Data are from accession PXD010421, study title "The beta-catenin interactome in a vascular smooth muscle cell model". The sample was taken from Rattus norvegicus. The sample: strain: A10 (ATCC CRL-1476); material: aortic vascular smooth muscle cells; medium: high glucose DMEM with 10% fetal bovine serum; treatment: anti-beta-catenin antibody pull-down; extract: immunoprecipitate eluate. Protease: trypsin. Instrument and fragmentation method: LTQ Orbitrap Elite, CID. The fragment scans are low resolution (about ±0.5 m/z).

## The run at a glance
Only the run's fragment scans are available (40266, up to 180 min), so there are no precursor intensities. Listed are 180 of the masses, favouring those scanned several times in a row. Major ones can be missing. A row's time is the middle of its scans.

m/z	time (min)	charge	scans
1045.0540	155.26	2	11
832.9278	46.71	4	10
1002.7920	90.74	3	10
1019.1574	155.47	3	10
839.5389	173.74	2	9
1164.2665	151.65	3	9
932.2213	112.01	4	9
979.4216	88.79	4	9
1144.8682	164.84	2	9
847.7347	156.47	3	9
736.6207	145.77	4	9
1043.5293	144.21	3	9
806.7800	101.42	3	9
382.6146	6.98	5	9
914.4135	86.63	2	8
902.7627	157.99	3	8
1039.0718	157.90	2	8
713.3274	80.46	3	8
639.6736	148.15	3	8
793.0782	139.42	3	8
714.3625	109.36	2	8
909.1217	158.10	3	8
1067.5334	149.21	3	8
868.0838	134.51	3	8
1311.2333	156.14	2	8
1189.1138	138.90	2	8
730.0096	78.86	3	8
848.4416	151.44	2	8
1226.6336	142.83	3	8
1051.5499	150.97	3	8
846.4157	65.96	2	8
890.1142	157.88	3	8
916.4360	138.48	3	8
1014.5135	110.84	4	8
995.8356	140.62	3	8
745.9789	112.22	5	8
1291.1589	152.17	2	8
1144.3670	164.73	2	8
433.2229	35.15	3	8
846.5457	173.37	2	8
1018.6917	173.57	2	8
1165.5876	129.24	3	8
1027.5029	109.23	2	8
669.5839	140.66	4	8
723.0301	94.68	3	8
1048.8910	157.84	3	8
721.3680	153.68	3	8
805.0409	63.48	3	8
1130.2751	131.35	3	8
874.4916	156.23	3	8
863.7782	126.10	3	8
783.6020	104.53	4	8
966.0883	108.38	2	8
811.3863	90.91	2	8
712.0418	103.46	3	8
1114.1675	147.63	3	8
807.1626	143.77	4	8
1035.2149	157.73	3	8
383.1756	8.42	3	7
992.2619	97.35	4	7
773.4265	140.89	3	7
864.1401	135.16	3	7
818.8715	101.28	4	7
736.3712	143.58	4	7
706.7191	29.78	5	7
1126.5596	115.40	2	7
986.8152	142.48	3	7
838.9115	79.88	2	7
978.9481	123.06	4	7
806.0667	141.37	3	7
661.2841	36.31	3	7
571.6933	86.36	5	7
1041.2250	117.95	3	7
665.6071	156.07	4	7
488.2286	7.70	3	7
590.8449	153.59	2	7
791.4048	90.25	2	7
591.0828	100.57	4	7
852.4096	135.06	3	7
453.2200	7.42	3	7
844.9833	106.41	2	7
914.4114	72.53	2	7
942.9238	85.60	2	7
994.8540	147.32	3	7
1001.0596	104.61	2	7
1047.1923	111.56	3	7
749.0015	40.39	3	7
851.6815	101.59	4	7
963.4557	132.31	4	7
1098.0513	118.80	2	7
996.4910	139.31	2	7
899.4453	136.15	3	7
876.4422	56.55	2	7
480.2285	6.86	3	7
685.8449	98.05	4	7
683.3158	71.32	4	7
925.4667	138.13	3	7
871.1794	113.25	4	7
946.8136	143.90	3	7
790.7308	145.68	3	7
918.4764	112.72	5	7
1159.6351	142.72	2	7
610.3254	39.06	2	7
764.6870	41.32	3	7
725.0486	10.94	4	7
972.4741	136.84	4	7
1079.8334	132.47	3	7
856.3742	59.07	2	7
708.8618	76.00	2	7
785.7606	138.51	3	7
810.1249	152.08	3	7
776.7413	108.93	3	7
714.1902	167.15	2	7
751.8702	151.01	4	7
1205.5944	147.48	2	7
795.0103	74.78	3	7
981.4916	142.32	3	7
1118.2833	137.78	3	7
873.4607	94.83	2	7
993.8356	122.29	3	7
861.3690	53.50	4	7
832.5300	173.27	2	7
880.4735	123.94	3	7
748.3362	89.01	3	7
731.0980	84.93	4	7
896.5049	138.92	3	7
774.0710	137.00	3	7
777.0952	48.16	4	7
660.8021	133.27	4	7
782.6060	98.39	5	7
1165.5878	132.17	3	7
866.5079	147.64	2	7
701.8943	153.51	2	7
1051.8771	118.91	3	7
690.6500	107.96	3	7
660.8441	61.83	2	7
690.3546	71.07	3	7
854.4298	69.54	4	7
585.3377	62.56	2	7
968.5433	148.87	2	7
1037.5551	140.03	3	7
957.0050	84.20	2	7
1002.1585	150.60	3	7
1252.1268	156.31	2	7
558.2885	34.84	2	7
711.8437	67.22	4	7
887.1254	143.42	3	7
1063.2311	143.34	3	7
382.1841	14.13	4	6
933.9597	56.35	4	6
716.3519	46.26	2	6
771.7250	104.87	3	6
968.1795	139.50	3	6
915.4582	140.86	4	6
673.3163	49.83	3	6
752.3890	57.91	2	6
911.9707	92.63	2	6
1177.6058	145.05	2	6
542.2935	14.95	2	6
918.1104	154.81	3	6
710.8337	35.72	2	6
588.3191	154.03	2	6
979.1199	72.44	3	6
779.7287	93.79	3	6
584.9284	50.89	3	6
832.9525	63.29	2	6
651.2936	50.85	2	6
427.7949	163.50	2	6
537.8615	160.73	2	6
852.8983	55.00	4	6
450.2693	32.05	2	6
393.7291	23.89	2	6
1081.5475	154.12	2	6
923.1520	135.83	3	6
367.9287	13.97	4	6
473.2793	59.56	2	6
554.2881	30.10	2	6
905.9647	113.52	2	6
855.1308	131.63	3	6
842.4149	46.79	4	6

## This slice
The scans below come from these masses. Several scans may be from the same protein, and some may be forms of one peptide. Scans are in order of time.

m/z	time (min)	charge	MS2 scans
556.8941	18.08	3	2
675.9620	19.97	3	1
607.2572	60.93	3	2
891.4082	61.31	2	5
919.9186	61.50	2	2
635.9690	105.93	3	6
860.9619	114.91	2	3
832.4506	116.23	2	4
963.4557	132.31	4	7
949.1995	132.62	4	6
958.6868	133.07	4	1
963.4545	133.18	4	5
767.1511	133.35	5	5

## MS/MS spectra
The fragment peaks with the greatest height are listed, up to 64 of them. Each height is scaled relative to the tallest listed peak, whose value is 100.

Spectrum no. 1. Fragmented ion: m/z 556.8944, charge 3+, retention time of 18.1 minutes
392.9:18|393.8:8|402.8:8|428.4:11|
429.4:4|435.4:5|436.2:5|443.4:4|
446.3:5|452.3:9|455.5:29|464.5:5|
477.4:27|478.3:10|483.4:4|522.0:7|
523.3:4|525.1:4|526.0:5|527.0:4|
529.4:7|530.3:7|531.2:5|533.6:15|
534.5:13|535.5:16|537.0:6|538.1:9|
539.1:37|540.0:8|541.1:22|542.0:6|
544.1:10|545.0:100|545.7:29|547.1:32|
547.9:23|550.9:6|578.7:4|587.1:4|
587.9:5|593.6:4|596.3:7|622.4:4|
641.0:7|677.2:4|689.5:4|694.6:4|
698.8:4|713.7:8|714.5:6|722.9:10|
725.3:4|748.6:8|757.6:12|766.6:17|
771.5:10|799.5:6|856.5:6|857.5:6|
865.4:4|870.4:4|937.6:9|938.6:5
Marked peaks:
- y8, 865.4
- y10++ +AD(+37.95), 545.0
- y14++, 722.9
- y15++ +S, 766.6
- b11++, 539.1
Interpretation: HSGPNSADSANDGFVR with a calcium ion in place of two protons (+37.947 Da); the site is not settled
Est. probability: 90%
From: Heterogeneous nuclear ribonucleoprotein F (Hnrnpf, Q794E4)

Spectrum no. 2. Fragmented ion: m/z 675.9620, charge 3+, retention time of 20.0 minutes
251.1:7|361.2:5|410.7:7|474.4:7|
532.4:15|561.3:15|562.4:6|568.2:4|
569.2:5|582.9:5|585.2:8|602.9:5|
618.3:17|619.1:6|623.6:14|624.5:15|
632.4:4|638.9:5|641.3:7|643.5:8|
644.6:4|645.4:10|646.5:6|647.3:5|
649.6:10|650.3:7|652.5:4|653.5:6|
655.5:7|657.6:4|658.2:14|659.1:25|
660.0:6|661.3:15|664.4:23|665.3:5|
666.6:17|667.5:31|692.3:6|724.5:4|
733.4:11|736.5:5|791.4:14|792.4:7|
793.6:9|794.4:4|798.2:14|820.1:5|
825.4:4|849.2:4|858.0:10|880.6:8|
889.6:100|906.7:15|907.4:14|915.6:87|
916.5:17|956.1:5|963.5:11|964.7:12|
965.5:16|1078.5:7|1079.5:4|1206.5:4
Marked peaks:
- y3 +VSR, 361.2
- y4 +L, 474.4
- y5 +S, 561.3
- y7 +DD, 791.4
- y9 +GD, 963.5
- y10 +D, 1078.5
- y11 +Q, 1206.5
- y13++ +HQ, 736.5
- y14++ +N, 793.6
- y15++ +E, 858.0
- y16++ +D, 915.6
- b6, 692.3
- b7++ +Q, 410.7
- b9++ +QD, 532.4
- b11++ +GD, 618.3
- b13++ +DD, 733.4
- y8-NH3, 889.6
- a6, 664.4
- y8 or y16-H2O++, 906.7
- y5 isotope, 562.4
- y7 isotope, 792.4
- y10 isotope, 1079.5
Interpretation: PVDENHQQDGDDDSLVSR
Est. probability: 99%
From: Nuclear pore complex protein Nup98-Nup96 (Nup98, P49793)

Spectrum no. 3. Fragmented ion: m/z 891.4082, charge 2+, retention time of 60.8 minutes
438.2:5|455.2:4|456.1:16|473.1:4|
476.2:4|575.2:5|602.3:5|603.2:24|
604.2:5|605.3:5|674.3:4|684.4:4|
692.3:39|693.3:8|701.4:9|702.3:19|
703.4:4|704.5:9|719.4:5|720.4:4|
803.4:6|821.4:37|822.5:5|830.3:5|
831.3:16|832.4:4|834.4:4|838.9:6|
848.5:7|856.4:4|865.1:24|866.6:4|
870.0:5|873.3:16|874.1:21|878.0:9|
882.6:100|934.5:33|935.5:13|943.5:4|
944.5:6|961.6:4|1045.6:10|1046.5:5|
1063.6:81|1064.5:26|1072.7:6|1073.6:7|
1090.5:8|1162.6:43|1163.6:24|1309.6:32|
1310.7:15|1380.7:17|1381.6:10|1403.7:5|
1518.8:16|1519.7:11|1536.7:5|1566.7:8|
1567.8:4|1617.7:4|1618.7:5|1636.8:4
Marked peaks:
- y4, 476.2
- y5 +E, 605.3
- y6 +S, 692.3
- y7 +E, 821.4
- y8 +L, 934.5
- y9 +E, 1063.6
- y10 +V, 1162.6
- y11 +F, 1309.6
- y12 +A, 1380.7
- y14 +GE, 1566.7
- b5, 473.1
- b7 +FV, 719.4
- b9 +EL, 961.6
- b10 +E, 1090.5
- b14, 1536.7
- y6-H2O, 674.3
- y7-H2O, 803.4
- y15-NH3, 1636.8
- b5-H2O, 455.2
- b5-NH3, 456.1
- b6-H2O, 602.3
- b6-NH3, 603.2
- b7-H2O, 701.4
- b7-NH3, 702.3
- b8-H2O, 830.3
- b8-NH3, 831.3
- b9-H2O, 943.5
- b9-NH3, 944.5
- b10-NH3, 1073.6
- b13-H2O, 1403.7
- b15-H2O, 1617.7
- b15-NH3, 1618.7
- p-H2O++, 882.6
- b6-NH3 isotope, 604.2
- y6 isotope, 693.3
- b7-NH3 isotope, 703.4
- y7 isotope, 822.5
- b8-NH3 isotope, 832.4
- y8 isotope, 935.5
- y9 isotope, 1064.5
- y10 isotope, 1163.6
- y11 isotope, 1310.7
- y12 isotope, 1381.6
- y14 isotope, 1567.8
Interpretation: QSGEAFVELESEDDVK
Est. probability: 99%
From: Heterogeneous nuclear ribonucleoprotein F (Hnrnpf, Q794E4)

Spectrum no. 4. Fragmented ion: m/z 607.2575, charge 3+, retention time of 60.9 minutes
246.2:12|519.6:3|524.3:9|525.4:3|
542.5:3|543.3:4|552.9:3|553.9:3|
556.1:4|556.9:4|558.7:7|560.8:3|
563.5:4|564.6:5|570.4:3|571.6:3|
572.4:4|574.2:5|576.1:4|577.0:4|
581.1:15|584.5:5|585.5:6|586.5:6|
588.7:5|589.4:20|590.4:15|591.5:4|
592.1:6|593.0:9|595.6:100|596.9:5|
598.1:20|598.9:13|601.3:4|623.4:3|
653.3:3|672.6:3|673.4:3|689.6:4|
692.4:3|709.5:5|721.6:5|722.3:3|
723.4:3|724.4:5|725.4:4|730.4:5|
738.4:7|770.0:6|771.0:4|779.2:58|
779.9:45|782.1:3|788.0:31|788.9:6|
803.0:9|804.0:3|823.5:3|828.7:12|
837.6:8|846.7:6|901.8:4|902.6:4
Marked peaks: none
Interpretation: not identified

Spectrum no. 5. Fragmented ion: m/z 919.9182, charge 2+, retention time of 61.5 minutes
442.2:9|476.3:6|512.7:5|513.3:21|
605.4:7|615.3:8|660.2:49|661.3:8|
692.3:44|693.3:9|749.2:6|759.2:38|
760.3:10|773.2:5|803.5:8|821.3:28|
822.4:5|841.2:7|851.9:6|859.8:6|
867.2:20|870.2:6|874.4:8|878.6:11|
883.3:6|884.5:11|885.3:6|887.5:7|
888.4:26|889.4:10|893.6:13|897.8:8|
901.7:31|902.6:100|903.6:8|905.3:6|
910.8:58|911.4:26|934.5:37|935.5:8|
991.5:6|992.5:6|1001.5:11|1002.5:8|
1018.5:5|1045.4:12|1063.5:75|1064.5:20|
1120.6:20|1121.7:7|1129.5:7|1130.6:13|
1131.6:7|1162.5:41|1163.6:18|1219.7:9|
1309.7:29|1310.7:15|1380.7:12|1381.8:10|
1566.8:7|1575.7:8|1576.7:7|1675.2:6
Marked peaks:
- y4, 476.3
- y5 +E, 605.4
- y6 +S, 692.3
- y7 +E, 821.3
- y8 +L, 934.5
- y9 +E, 1063.5
- y10 +V, 1162.5
- y11 +F, 1309.7
- y12 +A, 1380.7
- y13 +E(+57.02), 1566.8
- b9, 1018.5
- y9-H2O, 1045.4
- b4-NH3, 442.2
- b5-NH3, 513.3
- b6-NH3, 660.2
- b8-H2O, 887.5
- b8-NH3, 888.4
- b9-NH3, 1001.5
- b10-H2O, 1129.5
- b10-NH3, 1130.6
- b14-H2O, 1575.7
- p-H2O++, 910.8
- b6-NH3 isotope, 661.3
- y6 isotope, 693.3
- y7 isotope, 822.4
- b8-NH3 isotope, 889.4
- y8 isotope, 935.5
- b9-NH3 isotope, 1002.5
- y9 isotope, 1064.5
- b10-NH3 isotope, 1131.6
- y10 isotope, 1163.6
- y11 isotope, 1310.7
- y12 isotope, 1381.8
Interpretation: QSGE(+57.02)AFVELESEDDVK
Est. probability: 30%
Other contenders: (+57.02)-QSGEAFVELESEDDVK, 15%; something else, 55%
Too few site-determining ions to place the modification firmly.
From: Heterogeneous nuclear ribonucleoprotein F (Hnrnpf, Q794E4), if the peptide is right

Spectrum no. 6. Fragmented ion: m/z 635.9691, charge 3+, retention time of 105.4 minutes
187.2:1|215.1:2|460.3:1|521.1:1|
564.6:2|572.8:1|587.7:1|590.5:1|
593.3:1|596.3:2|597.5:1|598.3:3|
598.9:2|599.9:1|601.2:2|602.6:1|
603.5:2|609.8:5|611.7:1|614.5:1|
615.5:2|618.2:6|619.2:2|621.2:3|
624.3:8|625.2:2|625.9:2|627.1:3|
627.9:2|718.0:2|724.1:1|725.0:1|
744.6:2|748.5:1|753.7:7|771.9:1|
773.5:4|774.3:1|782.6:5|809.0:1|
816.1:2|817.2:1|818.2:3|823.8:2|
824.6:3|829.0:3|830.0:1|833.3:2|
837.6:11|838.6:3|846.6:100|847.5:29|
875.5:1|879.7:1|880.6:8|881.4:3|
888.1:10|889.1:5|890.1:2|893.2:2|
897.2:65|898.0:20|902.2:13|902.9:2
Marked peaks:
- y5, 627.1
- y12++, 718.0
- y13++ +A, 753.7
- y14++ +E, 818.2
- y15++ +G, 846.6
- y16++ +T, 897.2
- b2 +IT, 215.1
- b16++, 880.6
- y15-H2O++, 837.6
- y16-H2O++, 888.1
Interpretation: ITGEAFVQFASQELAEK with a calcium ion in place of two protons (+37.947 Da) (unlocalised)
Est. probability: 85%
Other contenders: something else, 15%
From: Heterogeneous nuclear ribonucleoprotein F (Hnrnpf, Q794E4)

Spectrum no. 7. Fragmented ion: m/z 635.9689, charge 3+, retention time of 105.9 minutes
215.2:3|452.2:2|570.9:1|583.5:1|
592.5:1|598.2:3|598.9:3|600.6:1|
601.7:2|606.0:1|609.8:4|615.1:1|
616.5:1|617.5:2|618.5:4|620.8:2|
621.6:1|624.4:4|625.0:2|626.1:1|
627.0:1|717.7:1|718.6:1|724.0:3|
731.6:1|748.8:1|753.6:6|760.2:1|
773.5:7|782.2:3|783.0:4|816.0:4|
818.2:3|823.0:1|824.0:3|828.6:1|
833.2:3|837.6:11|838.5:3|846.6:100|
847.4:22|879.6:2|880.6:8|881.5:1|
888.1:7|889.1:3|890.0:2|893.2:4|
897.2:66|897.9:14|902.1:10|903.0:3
Same precursor as scan 6. A modification may sit on another residue here, which would move the fragments between the two sites. Recurring here: that scan's b2, b16++, y13++, y14++, y15++ and y16++.
Marked peaks:
- y13++, 753.6
- y14++ +E, 818.2
- y15++ +G, 846.6
- y16++ +T, 897.2
- b2 +IT, 215.2
- b13++, 724.0
- b15++ +LA, 816.0
- b16++ +E, 880.6
- y15-H2O++, 837.6
Interpretation: ITGEAFVQFASQELAEK plus a calcium ion in place of two protons (+37.947 Da), site not determined
Est. probability: 90%
From: Heterogeneous nuclear ribonucleoprotein F (Hnrnpf, Q794E4)

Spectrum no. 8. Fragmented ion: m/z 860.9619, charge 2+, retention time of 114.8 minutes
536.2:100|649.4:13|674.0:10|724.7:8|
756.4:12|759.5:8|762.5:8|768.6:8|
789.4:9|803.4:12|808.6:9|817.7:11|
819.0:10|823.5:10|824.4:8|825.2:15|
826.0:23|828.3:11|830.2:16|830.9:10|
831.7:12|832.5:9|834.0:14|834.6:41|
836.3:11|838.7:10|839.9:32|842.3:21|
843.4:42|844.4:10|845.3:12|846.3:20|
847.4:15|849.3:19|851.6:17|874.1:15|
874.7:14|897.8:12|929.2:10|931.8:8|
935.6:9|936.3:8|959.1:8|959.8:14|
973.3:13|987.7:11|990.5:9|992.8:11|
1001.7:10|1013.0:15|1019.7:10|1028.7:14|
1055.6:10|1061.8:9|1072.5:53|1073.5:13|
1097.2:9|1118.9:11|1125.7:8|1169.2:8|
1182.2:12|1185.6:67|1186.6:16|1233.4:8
Marked peaks:
- y4, 536.2
- y5 +L, 649.4
- y6 +L, 762.5
- y8 +QE, 1019.7
- b9, 1072.5
- b10 +L, 1185.6
- b9-NH3, 1055.6
- b9 isotope, 1073.5
- b10 isotope, 1186.6
Interpretation: (+57.02)-LFADVVQELLPEYK
Est. probability: 40%
Other contenders: something else, 60%
From: DNA replication licensing factor MCM7 (Mcm7, A6KSS8), if the peptide is right

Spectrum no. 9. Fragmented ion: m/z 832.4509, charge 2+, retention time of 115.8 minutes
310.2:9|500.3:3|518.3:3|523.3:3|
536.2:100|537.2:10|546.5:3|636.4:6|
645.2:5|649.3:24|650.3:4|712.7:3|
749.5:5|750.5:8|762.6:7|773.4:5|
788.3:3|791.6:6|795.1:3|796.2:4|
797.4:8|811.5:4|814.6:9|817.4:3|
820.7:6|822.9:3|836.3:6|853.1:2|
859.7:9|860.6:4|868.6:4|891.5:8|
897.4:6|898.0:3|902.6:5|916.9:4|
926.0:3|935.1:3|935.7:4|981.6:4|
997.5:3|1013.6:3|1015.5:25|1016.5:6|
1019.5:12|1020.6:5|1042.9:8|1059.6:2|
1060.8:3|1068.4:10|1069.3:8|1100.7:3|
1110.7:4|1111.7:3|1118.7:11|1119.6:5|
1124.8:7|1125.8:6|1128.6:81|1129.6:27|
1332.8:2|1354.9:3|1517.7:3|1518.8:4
Marked peaks:
- y2 +YK, 310.2
- y4 +PE, 536.2
- y5 +L, 649.3
- y6 +L, 762.6
- y7 +E, 891.5
- y8 +Q, 1019.5
- y9 +V, 1118.7
- y11 +DV, 1332.8
- b7, 773.4
- b8 +E, 902.6
- b9 +L, 1015.5
- b10 +L, 1128.6
- b12 +PE, 1354.9
- b13 +Y, 1517.7
- b9-H2O, 997.5
- b10-H2O, 1110.7
- y4 isotope, 537.2
- y5 isotope, 650.3
- b9 isotope, 1016.5
- y8 isotope, 1020.6
- y9 isotope, 1119.6
- b10 isotope, 1129.6
Interpretation: LFADVVQELLPEYK
Est. probability: 99%
From: DNA replication licensing factor MCM7 (Mcm7, A6KSS8)

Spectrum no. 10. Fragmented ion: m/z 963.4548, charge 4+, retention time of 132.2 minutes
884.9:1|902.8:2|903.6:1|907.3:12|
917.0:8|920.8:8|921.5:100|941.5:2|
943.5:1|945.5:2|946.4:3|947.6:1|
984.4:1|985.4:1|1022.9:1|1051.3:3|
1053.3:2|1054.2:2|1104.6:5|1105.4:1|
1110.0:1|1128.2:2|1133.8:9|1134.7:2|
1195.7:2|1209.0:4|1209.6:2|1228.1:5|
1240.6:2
Marked peaks:
- y18++, 1053.3
Interpretation: GLPWSC(+57.02)SIEDVQNFLSDC(+57.02)TIHDGVAGVH(+57.02)FIYTR
Est. probability: 10%
Other contenders: GLPWSC(+57.02)SIEDVQNFLSDC(+57.02)TIH(+57.02)DGVAGVHFIYTR, 10%; (+57.02)-GLPWSC(+57.02)SIEDVQNFLSDC(+57.02)TIHDGVAGVHFIYTR, 10%; something else, 70%
Too few site-determining ions to place the modification firmly.
From: Heterogeneous nuclear ribonucleoprotein F (Hnrnpf, Q794E4), if the peptide is right

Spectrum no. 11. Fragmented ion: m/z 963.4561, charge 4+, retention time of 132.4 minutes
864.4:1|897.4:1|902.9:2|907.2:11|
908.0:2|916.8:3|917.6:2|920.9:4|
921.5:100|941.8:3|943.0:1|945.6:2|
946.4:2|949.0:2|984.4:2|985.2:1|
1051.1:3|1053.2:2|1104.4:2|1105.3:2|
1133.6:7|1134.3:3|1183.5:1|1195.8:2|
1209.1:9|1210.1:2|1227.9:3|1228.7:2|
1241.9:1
Marked peaks:
- y18++, 1053.2
Interpretation: GLPWSC(+57.02)SIEDVQNFLSDC(+57.02)TIHDGVAGVH(+57.02)FIYTR
Est. probability: 10%
Other contenders: GLPWSC(+57.02)SIEDVQNFLSDC(+57.02)TIH(+57.02)DGVAGVHFIYTR, 10%; (+57.02)-GLPWSC(+57.02)SIEDVQNFLSDC(+57.02)TIHDGVAGVHFIYTR, 5%; something else, 75%
Too few site-determining ions to place the modification firmly.
From: Heterogeneous nuclear ribonucleoprotein F (Hnrnpf, Q794E4), if the peptide is right

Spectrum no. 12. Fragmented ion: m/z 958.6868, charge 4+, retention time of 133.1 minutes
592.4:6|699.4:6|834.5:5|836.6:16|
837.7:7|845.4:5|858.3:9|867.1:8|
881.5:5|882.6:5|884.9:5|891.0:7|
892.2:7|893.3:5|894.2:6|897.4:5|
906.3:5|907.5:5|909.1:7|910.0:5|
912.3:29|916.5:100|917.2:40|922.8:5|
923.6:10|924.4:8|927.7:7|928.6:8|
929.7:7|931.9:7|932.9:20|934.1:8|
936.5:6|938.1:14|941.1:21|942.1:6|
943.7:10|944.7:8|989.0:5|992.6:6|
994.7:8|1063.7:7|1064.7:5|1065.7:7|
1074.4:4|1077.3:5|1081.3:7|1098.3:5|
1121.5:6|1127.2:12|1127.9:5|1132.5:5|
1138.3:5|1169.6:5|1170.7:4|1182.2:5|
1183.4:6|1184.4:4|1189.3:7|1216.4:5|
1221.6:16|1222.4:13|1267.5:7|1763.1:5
Marked peaks:
- y5, 699.4
- y8 +GVH, 992.6
- y9 +A, 1063.7
- y16++, 923.6
- y19++ +LSD, 1081.3
- y29+++, 1127.2
- y31+++ +PW, 1221.6
- b10, 1183.4
- b16++, 936.5
- y6 or b14++, 836.6
- y24-H2O+++ or y24-NH3+++, 916.5
- y9 isotope, 1064.7
- b10 isotope, 1184.4
Interpretation: GLPWSC(+57.02)SIEDVQNFLSDC(+57.02)TIHDGVAGVHFIYTR with a calcium ion in place of two protons (+37.947 Da); the site is not settled
Est. probability: 40%
Other contenders: something else, 60%
From: Heterogeneous nuclear ribonucleoprotein F (Hnrnpf, Q794E4), if the peptide is right

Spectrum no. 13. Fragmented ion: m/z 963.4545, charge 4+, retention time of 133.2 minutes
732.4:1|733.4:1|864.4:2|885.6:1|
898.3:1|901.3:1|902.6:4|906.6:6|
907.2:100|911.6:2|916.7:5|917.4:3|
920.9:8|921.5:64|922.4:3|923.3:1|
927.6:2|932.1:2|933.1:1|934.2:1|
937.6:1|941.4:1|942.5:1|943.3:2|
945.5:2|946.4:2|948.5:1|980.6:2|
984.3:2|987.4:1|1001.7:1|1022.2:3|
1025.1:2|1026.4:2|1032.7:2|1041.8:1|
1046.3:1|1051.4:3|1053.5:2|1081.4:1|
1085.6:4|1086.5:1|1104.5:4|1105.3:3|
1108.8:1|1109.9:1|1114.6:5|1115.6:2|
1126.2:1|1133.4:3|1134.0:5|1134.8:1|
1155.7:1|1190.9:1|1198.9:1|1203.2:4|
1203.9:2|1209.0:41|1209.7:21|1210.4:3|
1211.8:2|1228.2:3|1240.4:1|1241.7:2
Marked peaks: none
Interpretation: none found

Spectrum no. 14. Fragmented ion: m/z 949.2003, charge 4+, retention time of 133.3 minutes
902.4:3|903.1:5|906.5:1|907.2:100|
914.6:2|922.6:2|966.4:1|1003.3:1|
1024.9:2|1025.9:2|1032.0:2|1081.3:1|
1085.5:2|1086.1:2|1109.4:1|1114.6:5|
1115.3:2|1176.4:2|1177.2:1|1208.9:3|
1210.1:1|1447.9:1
Marked peaks:
- y18++, 1024.9
- y27+++, 1032.0
- y28+++ +C(+57.02), 1085.5
- y31+++ +PWS, 1208.9
- y16-H2O++, 914.6
Interpretation: GLPWSC(+57.02)SIEDVQNFLSDC(+57.02)TIHDGVAGVHFIYTR
Est. probability: 60%
Other contenders: something else, 40%
From: Heterogeneous nuclear ribonucleoprotein F (Hnrnpf, Q794E4), if the peptide is right

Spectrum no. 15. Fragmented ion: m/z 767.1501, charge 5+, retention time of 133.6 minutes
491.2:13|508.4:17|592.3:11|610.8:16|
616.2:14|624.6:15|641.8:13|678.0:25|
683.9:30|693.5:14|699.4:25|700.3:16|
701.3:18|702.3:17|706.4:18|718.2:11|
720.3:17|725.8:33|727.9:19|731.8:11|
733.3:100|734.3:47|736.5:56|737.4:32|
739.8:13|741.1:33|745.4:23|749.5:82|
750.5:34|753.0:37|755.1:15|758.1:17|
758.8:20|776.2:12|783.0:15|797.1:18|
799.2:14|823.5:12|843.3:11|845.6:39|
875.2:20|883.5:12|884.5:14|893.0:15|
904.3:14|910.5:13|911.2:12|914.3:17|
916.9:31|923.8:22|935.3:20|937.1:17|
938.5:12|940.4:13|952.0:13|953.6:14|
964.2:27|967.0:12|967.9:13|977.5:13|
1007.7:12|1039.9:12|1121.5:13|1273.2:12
Marked peaks: none
Interpretation: no reliable match

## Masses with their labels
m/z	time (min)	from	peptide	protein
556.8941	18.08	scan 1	HSGPNSADSANDGFVR, carrying a calcium ion in place of two protons (+37.947 Da) at an undetermined site	Hnrnpf
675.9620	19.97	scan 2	PVDENHQQDGDDDSLVSR	Nup98
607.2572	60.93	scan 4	not assigned	-
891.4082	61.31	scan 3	QSGEAFVELESEDDVK	Hnrnpf
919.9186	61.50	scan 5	QSGE(+57.02)AFVELESEDDVK (only a guess)	Hnrnpf, if the peptide is right
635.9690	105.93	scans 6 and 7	ITGEAFVQFASQELAEK, carrying a calcium ion in place of two protons (+37.947 Da) at an undetermined site	Hnrnpf
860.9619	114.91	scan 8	(+57.02)-LFADVVQELLPEYK (only a guess)	Mcm7, if the peptide is right
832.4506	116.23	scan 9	LFADVVQELLPEYK	Mcm7
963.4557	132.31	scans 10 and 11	GLPWSC(+57.02)SIEDVQNFLSDC(+57.02)TIHDGVAGVH(+57.02)FIYTR (only a guess)	Hnrnpf, if the peptide is right
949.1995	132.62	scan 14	GLPWSC(+57.02)SIEDVQNFLSDC(+57.02)TIHDGVAGVHFIYTR (uncertain)	Hnrnpf, if the peptide is right
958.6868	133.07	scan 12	GLPWSC(+57.02)SIEDVQNFLSDC(+57.02)TIHDGVAGVHFIYTR plus a calcium ion in place of two protons (+37.947 Da), site not determined (only a guess)	Hnrnpf, if the peptide is right
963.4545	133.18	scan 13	not assigned	-
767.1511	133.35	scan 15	not assigned	-

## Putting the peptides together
- Scans 1, 3, 6 and 7: 3 peptides of Heterogeneous nuclear ribonucleoprotein F (Hnrnpf, Q794E4). These scans cover residues 53-68, 99-114 and 151-167 of its 415 residues. Scans 5, 10, 11, 12 and 14 may belong here too.